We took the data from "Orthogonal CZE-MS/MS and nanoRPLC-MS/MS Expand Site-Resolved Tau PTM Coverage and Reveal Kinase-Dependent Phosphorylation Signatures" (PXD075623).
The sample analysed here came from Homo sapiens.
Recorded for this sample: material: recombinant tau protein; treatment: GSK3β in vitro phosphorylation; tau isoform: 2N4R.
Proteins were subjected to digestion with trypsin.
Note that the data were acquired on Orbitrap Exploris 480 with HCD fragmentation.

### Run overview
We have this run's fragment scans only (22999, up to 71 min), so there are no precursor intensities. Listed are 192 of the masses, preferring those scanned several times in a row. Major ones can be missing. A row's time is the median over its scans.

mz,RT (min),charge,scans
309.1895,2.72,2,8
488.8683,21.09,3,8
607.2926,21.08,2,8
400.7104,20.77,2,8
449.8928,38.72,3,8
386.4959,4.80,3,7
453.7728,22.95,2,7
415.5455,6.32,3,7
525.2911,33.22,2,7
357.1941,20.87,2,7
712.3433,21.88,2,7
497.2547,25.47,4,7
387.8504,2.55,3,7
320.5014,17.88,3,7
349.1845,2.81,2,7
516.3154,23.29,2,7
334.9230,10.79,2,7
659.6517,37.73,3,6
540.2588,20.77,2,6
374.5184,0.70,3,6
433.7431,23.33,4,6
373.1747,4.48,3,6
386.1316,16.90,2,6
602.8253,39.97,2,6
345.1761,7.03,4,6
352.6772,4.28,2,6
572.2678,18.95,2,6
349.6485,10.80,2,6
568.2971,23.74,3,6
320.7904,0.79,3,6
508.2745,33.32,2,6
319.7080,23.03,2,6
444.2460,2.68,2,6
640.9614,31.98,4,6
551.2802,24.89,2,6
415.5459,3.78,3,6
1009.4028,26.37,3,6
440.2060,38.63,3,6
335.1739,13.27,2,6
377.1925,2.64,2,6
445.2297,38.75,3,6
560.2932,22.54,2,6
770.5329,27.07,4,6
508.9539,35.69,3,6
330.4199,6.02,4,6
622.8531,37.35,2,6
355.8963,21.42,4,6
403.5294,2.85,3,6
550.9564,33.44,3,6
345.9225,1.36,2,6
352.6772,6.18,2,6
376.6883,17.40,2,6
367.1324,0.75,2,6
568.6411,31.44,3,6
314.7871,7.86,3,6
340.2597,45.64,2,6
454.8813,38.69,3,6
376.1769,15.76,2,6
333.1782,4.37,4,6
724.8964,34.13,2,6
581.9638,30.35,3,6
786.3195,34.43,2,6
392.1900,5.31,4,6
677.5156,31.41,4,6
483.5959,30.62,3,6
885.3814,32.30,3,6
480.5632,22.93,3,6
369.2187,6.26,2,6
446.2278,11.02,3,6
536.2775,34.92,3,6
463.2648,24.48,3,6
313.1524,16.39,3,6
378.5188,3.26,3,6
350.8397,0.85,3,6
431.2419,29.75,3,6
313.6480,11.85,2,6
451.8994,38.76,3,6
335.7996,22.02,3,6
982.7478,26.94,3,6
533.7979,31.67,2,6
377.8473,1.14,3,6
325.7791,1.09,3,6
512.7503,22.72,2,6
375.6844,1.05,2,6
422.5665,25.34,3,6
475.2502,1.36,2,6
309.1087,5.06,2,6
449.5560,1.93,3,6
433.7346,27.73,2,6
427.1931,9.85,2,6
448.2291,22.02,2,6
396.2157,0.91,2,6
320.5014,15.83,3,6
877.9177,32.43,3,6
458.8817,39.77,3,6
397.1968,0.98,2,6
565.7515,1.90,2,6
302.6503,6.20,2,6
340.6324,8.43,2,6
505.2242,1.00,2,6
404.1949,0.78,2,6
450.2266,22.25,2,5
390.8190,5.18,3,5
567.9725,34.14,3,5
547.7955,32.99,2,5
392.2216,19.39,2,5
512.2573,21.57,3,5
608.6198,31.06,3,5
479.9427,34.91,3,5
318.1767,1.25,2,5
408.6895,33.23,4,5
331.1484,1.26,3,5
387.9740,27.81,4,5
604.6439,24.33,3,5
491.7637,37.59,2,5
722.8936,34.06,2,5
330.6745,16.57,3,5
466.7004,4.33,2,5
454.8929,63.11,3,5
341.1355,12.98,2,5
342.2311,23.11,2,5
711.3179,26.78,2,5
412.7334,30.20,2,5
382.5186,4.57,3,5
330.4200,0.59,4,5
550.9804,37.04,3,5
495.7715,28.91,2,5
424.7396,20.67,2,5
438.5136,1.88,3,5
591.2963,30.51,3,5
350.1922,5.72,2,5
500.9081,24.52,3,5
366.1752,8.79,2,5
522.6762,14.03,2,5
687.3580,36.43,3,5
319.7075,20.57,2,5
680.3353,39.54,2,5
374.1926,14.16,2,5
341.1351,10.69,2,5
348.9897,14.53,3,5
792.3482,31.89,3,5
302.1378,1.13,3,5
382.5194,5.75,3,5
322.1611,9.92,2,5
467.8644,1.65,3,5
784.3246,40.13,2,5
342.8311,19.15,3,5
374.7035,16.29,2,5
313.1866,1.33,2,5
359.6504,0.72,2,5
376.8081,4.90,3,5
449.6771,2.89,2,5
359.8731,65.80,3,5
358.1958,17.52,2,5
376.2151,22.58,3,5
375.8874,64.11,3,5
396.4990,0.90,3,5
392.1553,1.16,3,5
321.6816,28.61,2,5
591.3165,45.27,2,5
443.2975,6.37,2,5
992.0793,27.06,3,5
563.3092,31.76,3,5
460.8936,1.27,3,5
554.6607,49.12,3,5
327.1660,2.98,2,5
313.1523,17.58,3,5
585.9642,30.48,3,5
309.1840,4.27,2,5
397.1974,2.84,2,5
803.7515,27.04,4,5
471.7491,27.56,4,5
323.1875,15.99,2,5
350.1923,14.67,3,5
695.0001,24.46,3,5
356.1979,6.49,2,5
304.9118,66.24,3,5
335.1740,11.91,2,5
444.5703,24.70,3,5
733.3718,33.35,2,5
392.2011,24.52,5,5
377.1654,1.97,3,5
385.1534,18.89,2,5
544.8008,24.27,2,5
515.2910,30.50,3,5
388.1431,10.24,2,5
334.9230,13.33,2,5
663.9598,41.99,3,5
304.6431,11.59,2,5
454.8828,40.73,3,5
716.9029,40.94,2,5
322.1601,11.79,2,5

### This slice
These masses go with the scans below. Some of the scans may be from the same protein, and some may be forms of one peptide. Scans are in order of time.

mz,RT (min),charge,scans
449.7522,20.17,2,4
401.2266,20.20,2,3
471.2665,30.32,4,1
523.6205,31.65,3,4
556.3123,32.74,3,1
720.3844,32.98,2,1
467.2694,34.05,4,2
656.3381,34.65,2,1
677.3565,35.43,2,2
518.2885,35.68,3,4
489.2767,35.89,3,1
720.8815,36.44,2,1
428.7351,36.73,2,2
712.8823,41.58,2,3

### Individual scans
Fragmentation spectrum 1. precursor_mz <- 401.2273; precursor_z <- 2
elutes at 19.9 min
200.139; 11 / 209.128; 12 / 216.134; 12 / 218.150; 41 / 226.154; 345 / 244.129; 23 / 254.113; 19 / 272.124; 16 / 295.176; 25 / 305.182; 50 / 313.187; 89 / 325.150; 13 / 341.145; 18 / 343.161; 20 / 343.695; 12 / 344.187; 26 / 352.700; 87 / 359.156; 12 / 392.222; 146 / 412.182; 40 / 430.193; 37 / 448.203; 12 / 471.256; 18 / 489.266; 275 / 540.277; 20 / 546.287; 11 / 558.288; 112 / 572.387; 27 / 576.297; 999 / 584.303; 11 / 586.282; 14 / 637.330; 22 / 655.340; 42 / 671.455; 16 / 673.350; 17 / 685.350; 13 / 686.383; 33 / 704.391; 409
Labelled peaks:
218.150 y2
305.182 y3
489.266 y5
576.297 y6
704.391 y7
352.700 y7²⁺
226.154 b2
313.187 b3
584.303 b6
655.340 b7
200.139 y2-H2O
471.256 y5-H2O
558.288 y6-H2O
686.383 y7-H2O
343.695 y7-H2O²⁺
344.187 y7-NH3²⁺
209.128 b2-NH3
295.176 b3-H2O
637.330 b7-H2O
392.222 precursor-H2O²⁺
216.134 internal KS
254.113 internal SPS-H2O
272.124 internal SPS
343.161 internal PSSA
359.156 internal SPSS
Match: PKSPSSAK
P(correct): 99%
Could also be: none close
From: Microtubule-associated protein tau (MAPT, P10636)

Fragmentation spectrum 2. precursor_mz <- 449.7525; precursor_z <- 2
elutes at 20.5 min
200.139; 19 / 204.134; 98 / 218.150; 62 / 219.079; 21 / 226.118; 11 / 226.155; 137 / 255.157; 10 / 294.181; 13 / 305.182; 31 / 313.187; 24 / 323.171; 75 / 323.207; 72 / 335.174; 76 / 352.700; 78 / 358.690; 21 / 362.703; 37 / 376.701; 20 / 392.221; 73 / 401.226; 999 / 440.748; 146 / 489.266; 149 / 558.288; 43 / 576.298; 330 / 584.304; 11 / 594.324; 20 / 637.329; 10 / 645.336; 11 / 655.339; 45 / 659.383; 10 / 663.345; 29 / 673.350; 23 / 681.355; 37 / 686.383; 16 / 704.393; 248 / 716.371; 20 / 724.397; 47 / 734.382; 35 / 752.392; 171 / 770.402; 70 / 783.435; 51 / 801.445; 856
Compared with scan 1, this peptide measures about 97.05 Da heavier. Recurring here: scan 1's y2, y3, y5, y6, y7 and y7²⁺. Shifted by that mass: that scan's b2 to 323.207 (b3 here), b6 to 681.355 (b7 here), b7 to 752.392 (b8 here).
Labelled peaks:
218.150 y2
305.182 y3
489.266 y5
576.298 y6
704.393 y7
352.700 y7²⁺
801.445 y8
401.226 y8²⁺
323.207 b3
594.324 b6
681.355 b7
752.392 b8
376.701 b8²⁺
200.139 y2-H2O
558.288 y6-H2O
686.383 y7-H2O
783.435 y8-H2O
663.345 b7-H2O
734.382 b8-H2O
724.397 a8
440.748 precursor-H2O²⁺
226.155 internal PK
313.187 internal PKS
584.304 internal PKSPSS
Match: PPKSPSSAK
P(correct): 99%
Could also be: none close
From: Microtubule-associated protein tau (MAPT, P10636)

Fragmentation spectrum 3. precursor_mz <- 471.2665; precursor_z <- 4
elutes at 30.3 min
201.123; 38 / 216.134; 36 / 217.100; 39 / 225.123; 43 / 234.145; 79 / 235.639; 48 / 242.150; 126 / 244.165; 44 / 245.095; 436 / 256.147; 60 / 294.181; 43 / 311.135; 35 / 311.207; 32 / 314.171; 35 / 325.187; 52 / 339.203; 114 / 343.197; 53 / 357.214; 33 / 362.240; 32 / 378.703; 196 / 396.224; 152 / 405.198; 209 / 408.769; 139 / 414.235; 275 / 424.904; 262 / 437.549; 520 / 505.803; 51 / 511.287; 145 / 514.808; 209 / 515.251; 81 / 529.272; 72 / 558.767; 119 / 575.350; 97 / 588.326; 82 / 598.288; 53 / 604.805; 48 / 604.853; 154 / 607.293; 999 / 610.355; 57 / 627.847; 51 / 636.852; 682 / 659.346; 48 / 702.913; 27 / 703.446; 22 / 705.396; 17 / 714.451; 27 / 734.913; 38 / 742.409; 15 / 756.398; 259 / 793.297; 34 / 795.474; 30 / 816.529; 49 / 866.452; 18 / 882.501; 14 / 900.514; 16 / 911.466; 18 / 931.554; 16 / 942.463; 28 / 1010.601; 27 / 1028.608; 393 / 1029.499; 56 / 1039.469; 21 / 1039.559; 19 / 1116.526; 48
Labelled peaks:
234.145 y2
362.240 y3
575.350 y5
703.446 y6
816.529 y7
408.769 y7²⁺
931.554 y8
1028.608 y9
514.808 y9²⁺
588.326 y10²⁺
636.852 y11²⁺
424.904 y11³⁺
734.913 y13²⁺
242.150 b2
343.197 b3
414.235 b4
511.287 b5
610.355 b6
216.134 y2-H2O
1010.601 y9-H2O
505.803 y9-H2O²⁺
604.853 y11-CH4SO²⁺
627.847 y11-H2O²⁺
702.913 y13-CH4SO²⁺
225.123 b2-NH3
325.187 b3-H2O
396.224 b4-H2O
217.100 internal PM(ox)-CO
245.095 internal PM(ox)
294.181 internal PVP
357.214 internal DLK
Match: LQTAPVPM(ox)PDLKNVKSK
P(correct): 99%
Could also be: none close
From: Microtubule-associated protein tau (MAPT, P10636)

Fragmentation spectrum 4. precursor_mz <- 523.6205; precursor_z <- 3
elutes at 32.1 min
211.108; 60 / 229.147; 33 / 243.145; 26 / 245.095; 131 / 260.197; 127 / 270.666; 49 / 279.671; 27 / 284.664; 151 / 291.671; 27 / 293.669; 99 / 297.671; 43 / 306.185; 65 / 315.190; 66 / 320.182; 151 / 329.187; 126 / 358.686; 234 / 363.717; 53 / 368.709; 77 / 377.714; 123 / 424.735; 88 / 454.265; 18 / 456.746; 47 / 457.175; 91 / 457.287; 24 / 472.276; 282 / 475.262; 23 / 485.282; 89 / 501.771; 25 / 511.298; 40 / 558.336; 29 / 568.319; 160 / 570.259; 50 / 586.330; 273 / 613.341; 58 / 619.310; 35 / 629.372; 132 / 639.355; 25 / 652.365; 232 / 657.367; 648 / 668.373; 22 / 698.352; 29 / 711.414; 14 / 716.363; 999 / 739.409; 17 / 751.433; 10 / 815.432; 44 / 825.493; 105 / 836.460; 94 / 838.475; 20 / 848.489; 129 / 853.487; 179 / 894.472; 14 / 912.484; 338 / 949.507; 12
Labelled peaks:
260.197 y2
472.276 y4
619.310 y5
716.363 y6
358.686 y6²⁺
815.432 y7
912.484 y8
456.746 y8²⁺
485.282 b4
243.145 b4²⁺
586.330 b5
293.669 b5²⁺
657.367 b6
329.187 b6²⁺
377.714 b7²⁺
853.487 b8
454.265 y4-H2O
652.365 y6-CH4SO
698.352 y6-H2O
751.433 y7-CH4SO
848.489 y8-CH4SO
894.472 y8-H2O
568.319 b5-H2O
284.664 b5-H2O²⁺
639.355 b6-H2O
320.182 b6-H2O²⁺
368.709 b7-H2O²⁺
836.460 b8-NH3
457.287 a4
558.336 a5
629.372 a6
825.493 a8
245.095 internal PM(ox)
457.175 internal PM(ox)PD
570.259 internal PM(ox)PDL
Match: SRLQTAPVPM(ox)PDLK
P(correct): 99%
Could also be: none close
From: Microtubule-associated protein tau (MAPT, P10636)

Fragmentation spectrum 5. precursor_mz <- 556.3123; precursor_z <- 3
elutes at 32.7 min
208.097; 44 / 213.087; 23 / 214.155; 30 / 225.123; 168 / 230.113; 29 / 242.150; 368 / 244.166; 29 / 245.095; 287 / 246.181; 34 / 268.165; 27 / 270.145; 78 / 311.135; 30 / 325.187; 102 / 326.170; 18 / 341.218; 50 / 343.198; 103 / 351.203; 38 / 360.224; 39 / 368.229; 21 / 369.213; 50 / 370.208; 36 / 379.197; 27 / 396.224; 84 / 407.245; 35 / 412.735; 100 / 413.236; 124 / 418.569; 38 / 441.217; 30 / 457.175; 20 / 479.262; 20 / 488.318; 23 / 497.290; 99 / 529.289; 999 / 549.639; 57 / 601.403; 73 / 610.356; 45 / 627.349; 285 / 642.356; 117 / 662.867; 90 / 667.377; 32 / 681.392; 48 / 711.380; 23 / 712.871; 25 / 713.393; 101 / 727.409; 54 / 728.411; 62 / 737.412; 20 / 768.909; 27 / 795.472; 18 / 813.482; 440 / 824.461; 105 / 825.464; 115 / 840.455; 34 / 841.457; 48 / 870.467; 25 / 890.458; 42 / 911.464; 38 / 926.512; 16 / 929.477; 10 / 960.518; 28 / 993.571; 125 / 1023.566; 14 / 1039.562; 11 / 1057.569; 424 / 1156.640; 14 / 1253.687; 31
Against scan 3, this peptide measures about 215.12 Da lighter. Recurring here: that scan's b2, b3 and b6. Moved by the same mass, divided by the ion's charge: that scan's y5 to 360.224 (y3 here), y6 to 488.318 (y4 here), y7 to 601.403 (y5 here), y9 to 813.482 (y7 here), y9²⁺ to 407.245 (y7²⁺ here).
Labelled peaks:
246.181 y2
360.224 y3
488.318 y4
601.403 y5
813.482 y7
407.245 y7²⁺
960.518 y8
1057.569 y9
529.289 y9²⁺
1156.640 y10
1253.687 y11
627.349 y11²⁺
662.867 y12²⁺
713.393 y13²⁺
242.150 b2
343.198 b3
610.356 b6
711.380 b13²⁺
795.472 y7-H2O
993.571 y9-CH4SO
1039.562 y9-H2O
497.290 y9-CH4SO²⁺
681.392 y13-CH4SO²⁺
768.909 y14-NH3²⁺
225.123 b2-NH3
325.187 b3-H2O
326.170 b3-NH3
396.224 b4-H2O
214.155 a2
213.087 internal PD
230.113 internal QT
245.095 internal PM(ox)
268.165 internal APV
270.145 internal TAP
369.213 internal TAPV
441.217 internal PVPM(ox)
457.175 internal PM(ox)PD
667.377 internal PDLKNV
Match: LQTAPVPM(ox)PDLKNVK
P(correct): 99%
Could also be: none close
From: Microtubule-associated protein tau (MAPT, P10636)
Another precursor seems to contribute: SRTPSLPTPPTREPK, 3+, precursor 555.31. Ions: y2 244.166, b6 642.356, y6 727.409, y7 824.461, b8 840.455

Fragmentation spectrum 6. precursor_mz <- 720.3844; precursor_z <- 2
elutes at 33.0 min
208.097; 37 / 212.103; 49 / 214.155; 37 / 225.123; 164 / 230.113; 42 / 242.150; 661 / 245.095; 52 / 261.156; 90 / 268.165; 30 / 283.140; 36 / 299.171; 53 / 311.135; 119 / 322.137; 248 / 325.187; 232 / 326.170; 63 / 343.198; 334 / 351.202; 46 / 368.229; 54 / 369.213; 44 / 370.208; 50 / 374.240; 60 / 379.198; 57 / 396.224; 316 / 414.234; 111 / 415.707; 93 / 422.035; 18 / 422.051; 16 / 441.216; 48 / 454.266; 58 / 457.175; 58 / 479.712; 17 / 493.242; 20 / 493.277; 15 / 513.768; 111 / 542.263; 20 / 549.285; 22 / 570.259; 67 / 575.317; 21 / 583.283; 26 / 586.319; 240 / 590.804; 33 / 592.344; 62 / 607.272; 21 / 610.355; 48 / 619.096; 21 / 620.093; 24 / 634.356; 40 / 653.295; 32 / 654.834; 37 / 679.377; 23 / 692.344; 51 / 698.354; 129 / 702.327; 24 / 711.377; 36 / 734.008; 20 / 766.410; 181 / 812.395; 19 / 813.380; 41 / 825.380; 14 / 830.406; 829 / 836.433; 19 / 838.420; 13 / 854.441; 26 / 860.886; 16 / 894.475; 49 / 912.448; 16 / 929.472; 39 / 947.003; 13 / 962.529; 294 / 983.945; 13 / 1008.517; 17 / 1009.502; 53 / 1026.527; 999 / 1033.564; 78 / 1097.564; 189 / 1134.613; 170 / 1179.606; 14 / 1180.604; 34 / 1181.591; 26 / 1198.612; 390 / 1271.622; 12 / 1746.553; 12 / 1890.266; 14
Against scan 5, this peptide measures about 227.16 Da lighter. The peaks in common include scan 5's b2, b3 and b6. Shifted by that mass, divided by the ion's charge: that scan's y4 to 261.156 (y2 here), y5 to 374.240 (y3 here), y7 to 586.319 (y5 here), y9 to 830.406 (y7 here), y9²⁺ to 415.707 (y7²⁺ here).
Labelled peaks:
261.156 y2
374.240 y3
586.319 y5
830.406 y7
415.707 y7²⁺
929.472 y8
1026.527 y9
513.768 y9²⁺
1097.564 y10
549.285 y10²⁺
1198.612 y11
242.150 b2
343.198 b3
414.234 b4
610.355 b6
854.441 b8
1179.606 b11
766.410 y7-CH4SO
812.395 y7-H2O
813.380 y7-NH3
912.448 y8-NH3
962.529 y9-CH4SO
1008.517 y9-H2O
1009.502 y9-NH3
1033.564 y10-CH4SO
1134.613 y11-CH4SO
1180.604 y11-H2O
1181.591 y11-NH3
590.804 y11-H2O²⁺
654.834 y12-H2O²⁺
225.123 b2-NH3
325.187 b3-H2O
326.170 b3-NH3
396.224 b4-H2O
493.277 b5-H2O
592.344 b6-H2O
836.433 b8-H2O
214.155 a2
711.377 precursor-H2O²⁺
212.103 internal QT-H2O
230.113 internal QT
245.095 internal PM(ox)
268.165 internal APV
369.213 internal TAPV
441.216 internal PVPM(ox)
454.266 internal PDLK
457.175 internal PM(ox)PD
570.259 internal PM(ox)PDL
653.295 internal PVPM(ox)PD
698.354 internal PM(ox)PDLK
Match: LQTAPVPM(ox)PDLKN
P(correct): 95%
Could also be: none close
From: Microtubule-associated protein tau (MAPT, P10636)

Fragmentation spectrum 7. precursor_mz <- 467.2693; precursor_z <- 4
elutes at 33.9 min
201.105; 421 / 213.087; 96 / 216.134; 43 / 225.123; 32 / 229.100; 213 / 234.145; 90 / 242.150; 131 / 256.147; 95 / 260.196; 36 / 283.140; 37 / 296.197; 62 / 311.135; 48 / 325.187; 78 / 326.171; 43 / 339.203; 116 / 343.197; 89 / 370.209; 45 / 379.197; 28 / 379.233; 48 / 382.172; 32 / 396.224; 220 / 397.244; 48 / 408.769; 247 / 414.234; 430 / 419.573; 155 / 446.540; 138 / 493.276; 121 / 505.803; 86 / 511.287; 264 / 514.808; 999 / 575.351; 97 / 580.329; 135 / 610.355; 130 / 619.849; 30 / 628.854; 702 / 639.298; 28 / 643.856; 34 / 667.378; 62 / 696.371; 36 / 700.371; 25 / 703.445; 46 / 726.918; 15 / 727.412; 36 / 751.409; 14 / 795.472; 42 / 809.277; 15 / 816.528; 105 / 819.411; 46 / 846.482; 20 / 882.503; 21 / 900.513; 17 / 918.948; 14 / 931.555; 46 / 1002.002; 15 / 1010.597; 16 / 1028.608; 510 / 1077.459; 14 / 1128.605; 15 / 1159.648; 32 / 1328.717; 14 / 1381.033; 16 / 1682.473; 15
Relative to scan 3, the neutral mass is about 15.99 Da lighter. Recurring here: that scan's y2, y5, y6, y7, y7²⁺, y8, y9 and y9²⁺. Moved by the same mass, divided by the ion's charge: scan 3's y10²⁺ to 580.329, y11²⁺ to 628.854, y11³⁺ to 419.573, y13²⁺ to 726.918.
Labelled peaks:
234.145 y2
575.351 y5
703.445 y6
816.528 y7
408.769 y7²⁺
931.555 y8
1028.608 y9
514.808 y9²⁺
1159.648 y10
580.329 y10²⁺
628.854 y11²⁺
419.573 y11³⁺
726.918 y13²⁺
242.150 b2
343.197 b3
414.234 b4
511.287 b5
610.355 b6
216.134 y2-H2O
1010.597 y9-H2O
505.803 y9-H2O²⁺
619.849 y11-H2O²⁺
225.123 b2-NH3
325.187 b3-H2O
326.171 b3-NH3
396.224 b4-H2O
493.276 b5-H2O
201.105 internal PM-CO
213.087 internal PD
229.100 internal PM
667.378 internal PDLKNV
Match: LQTAPVPMPDLKNVKSK
P(correct): 99%
Could also be: none close
From: Microtubule-associated protein tau (MAPT, P10636)

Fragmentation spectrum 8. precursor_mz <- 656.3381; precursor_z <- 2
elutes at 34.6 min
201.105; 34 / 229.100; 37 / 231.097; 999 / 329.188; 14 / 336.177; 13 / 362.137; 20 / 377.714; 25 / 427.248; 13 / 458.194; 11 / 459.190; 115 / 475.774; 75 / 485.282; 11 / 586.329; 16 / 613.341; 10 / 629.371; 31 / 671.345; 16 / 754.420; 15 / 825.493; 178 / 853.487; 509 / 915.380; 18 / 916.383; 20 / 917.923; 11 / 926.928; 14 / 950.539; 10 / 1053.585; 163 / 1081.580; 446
Relative to scan 4, this peptide measures about 257.18 Da lighter. Shared peaks include scan 4's b4, b5, b6²⁺, b7²⁺ and b8. Shifted by that mass: that scan's y5 to 362.137 (y3 here), y6 to 459.190 (y4 here).
Labelled peaks:
231.097 y2
362.137 y3
459.190 y4
485.282 b4
586.329 b5
329.188 b6²⁺
754.420 b7
377.714 b7²⁺
853.487 b8
427.248 b8²⁺
950.539 b9
475.774 b9²⁺
1081.580 b10
825.493 a8
1053.585 a10
201.105 internal PM-CO
229.100 internal PM
Match: SRLQTAPVPMPD
P(correct): 99%
Could also be: none close
From: Microtubule-associated protein tau (MAPT, P10636)

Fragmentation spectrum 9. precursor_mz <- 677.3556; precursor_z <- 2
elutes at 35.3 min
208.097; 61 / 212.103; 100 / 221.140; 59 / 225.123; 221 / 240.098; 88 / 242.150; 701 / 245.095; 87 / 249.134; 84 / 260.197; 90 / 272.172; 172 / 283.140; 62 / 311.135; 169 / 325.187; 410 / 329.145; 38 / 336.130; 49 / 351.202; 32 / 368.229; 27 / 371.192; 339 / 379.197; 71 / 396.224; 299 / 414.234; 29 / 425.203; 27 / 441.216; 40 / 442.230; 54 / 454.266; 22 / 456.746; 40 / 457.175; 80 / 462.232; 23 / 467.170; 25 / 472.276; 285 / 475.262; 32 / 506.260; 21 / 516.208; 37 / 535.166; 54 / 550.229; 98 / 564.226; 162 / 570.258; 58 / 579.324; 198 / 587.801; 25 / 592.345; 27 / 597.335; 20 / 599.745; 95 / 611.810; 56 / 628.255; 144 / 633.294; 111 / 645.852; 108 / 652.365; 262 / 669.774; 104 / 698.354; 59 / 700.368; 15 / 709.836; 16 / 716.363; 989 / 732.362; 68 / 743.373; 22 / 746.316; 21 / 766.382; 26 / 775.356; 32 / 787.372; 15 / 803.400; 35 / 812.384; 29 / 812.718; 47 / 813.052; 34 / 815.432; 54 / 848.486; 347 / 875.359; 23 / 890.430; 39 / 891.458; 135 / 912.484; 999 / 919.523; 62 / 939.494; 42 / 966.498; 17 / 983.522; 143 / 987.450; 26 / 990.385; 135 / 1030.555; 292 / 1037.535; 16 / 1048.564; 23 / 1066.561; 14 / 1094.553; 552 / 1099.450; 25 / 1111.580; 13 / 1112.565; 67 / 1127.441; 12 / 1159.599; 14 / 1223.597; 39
Against scan 4, the neutral mass is about 215.14 Da lighter. Shared peaks include scan 4's y2, y4, y6, y7, y8 and y8²⁺. Shifted by that mass: scan 4's b5 to 371.192 (b3 here), b6 to 442.230 (b4 here).
Labelled peaks:
260.197 y2
472.276 y4
716.363 y6
815.432 y7
912.484 y8
456.746 y8²⁺
983.522 y9
1112.565 y10
242.150 b2
371.192 b3
442.230 b4
454.266 y4-H2O
652.365 y6-CH4SO
698.354 y6-H2O
848.486 y8-CH4SO
919.523 y9-CH4SO
966.498 y9-NH3
1048.564 y10-CH4SO
1094.553 y10-H2O
1223.597 y11-NH3
611.810 y11-H2O²⁺
225.123 b2-NH3
425.203 b4-NH3
414.234 a4
245.095 internal PM(ox)
311.135 internal QT(fo)A-H2O
329.145 internal QT(fo)A
441.216 internal PVPM(ox)
457.175 internal PM(ox)PD
570.258 internal PM(ox)PDL
Match: LQT(fo)APVPM(ox)PDLK
P(correct): 85%
Could also be: none close
From: Microtubule-associated protein tau (MAPT, P10636)

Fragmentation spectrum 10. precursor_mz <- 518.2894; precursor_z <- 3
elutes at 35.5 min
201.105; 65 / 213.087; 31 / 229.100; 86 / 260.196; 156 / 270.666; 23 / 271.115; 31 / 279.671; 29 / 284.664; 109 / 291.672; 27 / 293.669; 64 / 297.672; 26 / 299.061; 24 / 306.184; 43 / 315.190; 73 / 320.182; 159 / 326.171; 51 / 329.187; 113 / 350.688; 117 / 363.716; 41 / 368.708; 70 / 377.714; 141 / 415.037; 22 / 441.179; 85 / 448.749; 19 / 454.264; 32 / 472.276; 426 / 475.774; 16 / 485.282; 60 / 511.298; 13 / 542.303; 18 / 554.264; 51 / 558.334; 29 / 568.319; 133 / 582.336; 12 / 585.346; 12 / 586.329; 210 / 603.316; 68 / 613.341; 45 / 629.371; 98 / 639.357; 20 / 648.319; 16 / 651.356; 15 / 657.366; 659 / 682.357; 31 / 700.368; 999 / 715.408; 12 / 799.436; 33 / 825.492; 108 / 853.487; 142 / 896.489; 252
Against scan 4, this peptide measures about 15.99 Da lighter. Shared peaks include that scan's b5, b5²⁺, b6, b6²⁺, b7²⁺, b8, y2 and y4. Shifted by that mass, divided by the ion's charge: that scan's y5 to 603.316, y6 to 700.368, y6²⁺ to 350.688, y7 to 799.436, y8 to 896.489.
Labelled peaks:
260.196 y2
472.276 y4
603.316 y5
700.368 y6
350.688 y6²⁺
799.436 y7
896.489 y8
448.749 y8²⁺
485.282 b4
586.329 b5
293.669 b5²⁺
657.366 b6
329.187 b6²⁺
377.714 b7²⁺
853.487 b8
475.774 b9²⁺
454.264 y4-H2O
682.357 y6-H2O
568.319 b5-H2O
284.664 b5-H2O²⁺
639.357 b6-H2O
320.182 b6-H2O²⁺
368.708 b7-H2O²⁺
558.334 a5
629.371 a6
825.492 a8
201.105 internal PM-CO
213.087 internal PD
229.100 internal PM
326.171 internal PDL
441.179 internal PMPD
554.264 internal PMPDL
Match: SRLQTAPVPMPDLK
P(correct): 99%
Could also be: none close
From: Microtubule-associated protein tau (MAPT, P10636)

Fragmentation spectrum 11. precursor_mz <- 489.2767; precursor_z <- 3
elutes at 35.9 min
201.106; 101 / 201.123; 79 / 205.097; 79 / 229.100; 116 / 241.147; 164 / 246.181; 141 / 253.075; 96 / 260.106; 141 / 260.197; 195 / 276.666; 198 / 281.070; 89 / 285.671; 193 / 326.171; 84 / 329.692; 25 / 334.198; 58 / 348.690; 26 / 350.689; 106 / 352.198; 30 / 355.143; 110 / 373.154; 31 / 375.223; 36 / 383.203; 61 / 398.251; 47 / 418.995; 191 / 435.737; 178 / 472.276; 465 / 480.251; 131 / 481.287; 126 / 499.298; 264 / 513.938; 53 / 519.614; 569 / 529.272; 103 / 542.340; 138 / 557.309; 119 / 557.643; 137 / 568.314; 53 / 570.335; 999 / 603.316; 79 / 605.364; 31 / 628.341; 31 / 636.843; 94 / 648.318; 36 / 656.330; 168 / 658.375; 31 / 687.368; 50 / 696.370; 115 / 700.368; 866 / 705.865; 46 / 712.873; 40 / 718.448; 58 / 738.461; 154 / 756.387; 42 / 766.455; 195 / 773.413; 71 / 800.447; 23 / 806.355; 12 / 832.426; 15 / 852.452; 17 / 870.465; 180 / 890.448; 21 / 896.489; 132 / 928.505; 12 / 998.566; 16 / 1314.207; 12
Compared with scan 10, the neutral mass is about 87.04 Da lighter. Recurring here: that scan's y2, y4, y5, y6, y6²⁺ and y8. Moved by the same mass, divided by the ion's charge: that scan's b4 to 398.251 (b3 here), b5 to 499.298 (b4 here), b6 to 570.335 (b5 here), b6²⁺ to 285.671 (b5²⁺ here), b7²⁺ to 334.198 (b6²⁺ here).
Labelled peaks:
260.197 y2
375.223 y3
472.276 y4
603.316 y5
700.368 y6
350.689 y6²⁺
896.489 y8
398.251 b3
499.298 b4
570.335 b5
285.671 b5²⁺
334.198 b6²⁺
766.455 b7
481.287 b4-H2O
241.147 b4-H2O²⁺
276.666 b5-H2O²⁺
542.340 a5
738.461 a7
201.106 internal PM-CO
229.100 internal PM
326.171 internal PDL
Match: RLQTAPVPMPDLK
P(correct): 99%
Could also be: none close
From: Microtubule-associated protein tau (MAPT, P10636)

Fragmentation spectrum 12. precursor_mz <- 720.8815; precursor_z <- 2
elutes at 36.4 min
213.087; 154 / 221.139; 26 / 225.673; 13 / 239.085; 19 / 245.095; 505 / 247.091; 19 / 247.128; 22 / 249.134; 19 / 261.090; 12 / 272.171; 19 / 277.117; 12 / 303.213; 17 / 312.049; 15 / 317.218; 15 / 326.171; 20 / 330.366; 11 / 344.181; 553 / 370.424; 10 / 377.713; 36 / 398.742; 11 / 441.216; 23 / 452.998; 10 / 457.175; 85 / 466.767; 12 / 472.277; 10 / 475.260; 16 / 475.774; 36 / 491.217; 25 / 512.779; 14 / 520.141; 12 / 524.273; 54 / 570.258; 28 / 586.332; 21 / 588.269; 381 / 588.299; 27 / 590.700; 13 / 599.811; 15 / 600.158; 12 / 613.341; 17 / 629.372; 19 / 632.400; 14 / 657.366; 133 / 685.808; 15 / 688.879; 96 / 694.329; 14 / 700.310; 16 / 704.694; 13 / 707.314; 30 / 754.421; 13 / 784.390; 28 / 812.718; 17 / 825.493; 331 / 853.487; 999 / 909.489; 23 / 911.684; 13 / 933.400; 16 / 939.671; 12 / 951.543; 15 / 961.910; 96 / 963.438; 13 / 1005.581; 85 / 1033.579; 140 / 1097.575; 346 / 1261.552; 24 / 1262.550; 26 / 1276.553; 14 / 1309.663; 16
Against scan 4, the neutral mass is about 128.09 Da lighter. Shared peaks include that scan's b5, b6, b7²⁺ and b8. Shifted by that mass: scan 4's y4 to 344.181 (y3 here), y5 to 491.217 (y4 here), y6 to 588.269 (y5 here), y8 to 784.390 (y7 here).
Labelled peaks:
247.128 y2
344.181 y3
491.217 y4
588.269 y5
784.390 y7
586.332 b5
657.366 b6
754.421 b7
377.713 b7²⁺
853.487 b8
475.774 b9²⁺
1097.575 b10
1309.663 b12
326.171 y3-H2O
524.273 y5-CH4SO
570.258 y5-H2O
466.767 b9-H2O²⁺
1033.579 b10-CH4SO
629.372 a6
825.493 a8
688.879 precursor-CH4SO²⁺
213.087 internal PD
245.095 internal PM(ox)
441.216 internal PVPM(ox)
457.175 internal PM(ox)PD
Match: SRLQTAPVPM(ox)PDL
P(correct): 99%
Could also be: none close
From: Microtubule-associated protein tau (MAPT, P10636)

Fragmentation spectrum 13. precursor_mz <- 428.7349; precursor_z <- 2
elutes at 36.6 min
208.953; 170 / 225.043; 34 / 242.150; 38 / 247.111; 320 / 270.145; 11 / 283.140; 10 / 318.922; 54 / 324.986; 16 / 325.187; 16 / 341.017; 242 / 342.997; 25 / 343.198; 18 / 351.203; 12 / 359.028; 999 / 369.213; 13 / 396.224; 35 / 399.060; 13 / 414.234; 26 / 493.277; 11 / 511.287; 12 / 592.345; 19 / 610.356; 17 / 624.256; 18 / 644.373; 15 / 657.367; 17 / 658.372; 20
Relative to scan 7, this peptide measures about 1009.59 Da lighter. The peaks in common include scan 7's b2, b3, b4, b5 and b6.
Labelled peaks:
247.111 y2
242.150 b2
343.198 b3
414.234 b4
511.287 b5
610.356 b6
325.187 b3-H2O
396.224 b4-H2O
493.277 b5-H2O
592.345 b6-H2O
270.145 internal TAP
369.213 internal TAPV
Match: LQTAPVPM
P(correct): 99%
Could also be: none close
From: Microtubule-associated protein tau (MAPT, P10636)

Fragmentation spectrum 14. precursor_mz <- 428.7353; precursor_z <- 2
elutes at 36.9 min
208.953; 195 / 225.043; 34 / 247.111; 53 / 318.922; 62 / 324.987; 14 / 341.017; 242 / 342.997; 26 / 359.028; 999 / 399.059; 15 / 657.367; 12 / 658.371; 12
Labelled peaks:
247.111 y2
Match: LQTAPVPM
P(correct): 60%
Could also be: none close
From: Microtubule-associated protein tau (MAPT, P10636), if the peptide is right

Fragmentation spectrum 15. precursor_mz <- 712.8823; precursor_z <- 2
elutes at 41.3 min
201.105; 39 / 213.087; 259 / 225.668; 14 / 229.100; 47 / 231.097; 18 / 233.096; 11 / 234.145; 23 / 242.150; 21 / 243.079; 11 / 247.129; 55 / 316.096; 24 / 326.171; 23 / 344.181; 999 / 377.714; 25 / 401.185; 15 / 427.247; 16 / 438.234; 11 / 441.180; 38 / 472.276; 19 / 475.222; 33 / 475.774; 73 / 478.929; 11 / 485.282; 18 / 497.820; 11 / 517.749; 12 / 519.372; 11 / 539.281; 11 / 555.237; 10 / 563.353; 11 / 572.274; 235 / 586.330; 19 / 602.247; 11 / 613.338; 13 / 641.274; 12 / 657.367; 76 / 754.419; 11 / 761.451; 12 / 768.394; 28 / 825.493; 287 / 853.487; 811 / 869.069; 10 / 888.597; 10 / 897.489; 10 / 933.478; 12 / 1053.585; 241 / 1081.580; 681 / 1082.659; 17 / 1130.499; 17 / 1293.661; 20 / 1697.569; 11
Compared with scan 12, the neutral mass is about 16.00 Da lighter. Recurring here: that scan's b5, b6, b7, b7²⁺, b8, b9²⁺, y2 and y3. Shifted by that mass: scan 12's b10 to 1081.580, b12 to 1293.661, y4 to 475.222, y5 to 572.274, y7 to 768.394.
Labelled peaks:
247.129 y2
344.181 y3
475.222 y4
572.274 y5
768.394 y7
485.282 b4
586.330 b5
657.367 b6
754.419 b7
377.714 b7²⁺
853.487 b8
427.247 b8²⁺
475.774 b9²⁺
1081.580 b10
1293.661 b12
326.171 y3-H2O
825.493 a8
1053.585 a10
201.105 internal PM-CO
213.087 internal PD
229.100 internal PM
242.150 internal LQ
441.180 internal PMPD
Match: SRLQTAPVPMPDL
P(correct): 99%
Could also be: none close
From: Microtubule-associated protein tau (MAPT, P10636)

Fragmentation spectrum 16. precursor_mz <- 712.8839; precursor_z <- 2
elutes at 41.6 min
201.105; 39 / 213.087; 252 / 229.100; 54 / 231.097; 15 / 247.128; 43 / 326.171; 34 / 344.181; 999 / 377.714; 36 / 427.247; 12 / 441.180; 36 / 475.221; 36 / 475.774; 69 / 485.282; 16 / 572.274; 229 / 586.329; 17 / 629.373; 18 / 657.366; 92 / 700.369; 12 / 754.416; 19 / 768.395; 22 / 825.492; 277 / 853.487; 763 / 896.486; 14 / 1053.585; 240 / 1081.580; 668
The same precursor as scan 15 and at about the same time. Shared peaks include scan 15's b8²⁺, b9²⁺, b10, y2, y3, y4, y5 and y7.
Labelled peaks:
247.128 y2
344.181 y3
475.221 y4
572.274 y5
768.395 y7
485.282 b4
586.329 b5
657.366 b6
754.416 b7
377.714 b7²⁺
853.487 b8
427.247 b8²⁺
475.774 b9²⁺
1081.580 b10
326.171 y3-H2O
629.373 a6
825.492 a8
1053.585 a10
201.105 internal PM-CO
213.087 internal PD
229.100 internal PM
441.180 internal PMPD
Match: SRLQTAPVPMPDL
P(correct): 99%
Could also be: none close
From: Microtubule-associated protein tau (MAPT, P10636)

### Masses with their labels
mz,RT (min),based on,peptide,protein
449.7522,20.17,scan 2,PPKSPSSAK,MAPT
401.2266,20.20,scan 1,PKSPSSAK,MAPT
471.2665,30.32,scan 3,LQTAPVPM(ox)PDLKNVKSK,MAPT
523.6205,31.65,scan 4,SRLQTAPVPM(ox)PDLK,MAPT
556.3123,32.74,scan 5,LQTAPVPM(ox)PDLKNVK,MAPT
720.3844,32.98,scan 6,LQTAPVPM(ox)PDLKN,MAPT
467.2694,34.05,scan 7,LQTAPVPMPDLKNVKSK,MAPT
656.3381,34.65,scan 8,SRLQTAPVPMPD,MAPT
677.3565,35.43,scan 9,LQT(fo)APVPM(ox)PDLK,MAPT
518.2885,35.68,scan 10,SRLQTAPVPMPDLK,MAPT
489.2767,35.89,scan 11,RLQTAPVPMPDLK,MAPT
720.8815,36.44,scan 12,SRLQTAPVPM(ox)PDL,MAPT
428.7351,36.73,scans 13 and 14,LQTAPVPM,MAPT
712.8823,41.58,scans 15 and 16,SRLQTAPVPMPDL,MAPT

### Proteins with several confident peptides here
- Scans 1, 2, 3, 4, 5, 6, 7, 8, 9, 10, 11, 12, 13, 15 and 16: 11 peptides of Microtubule-associated protein tau (MAPT, P10636). These scans cover residues 549-576 of its 758 residues. Scan 14 may belong here too.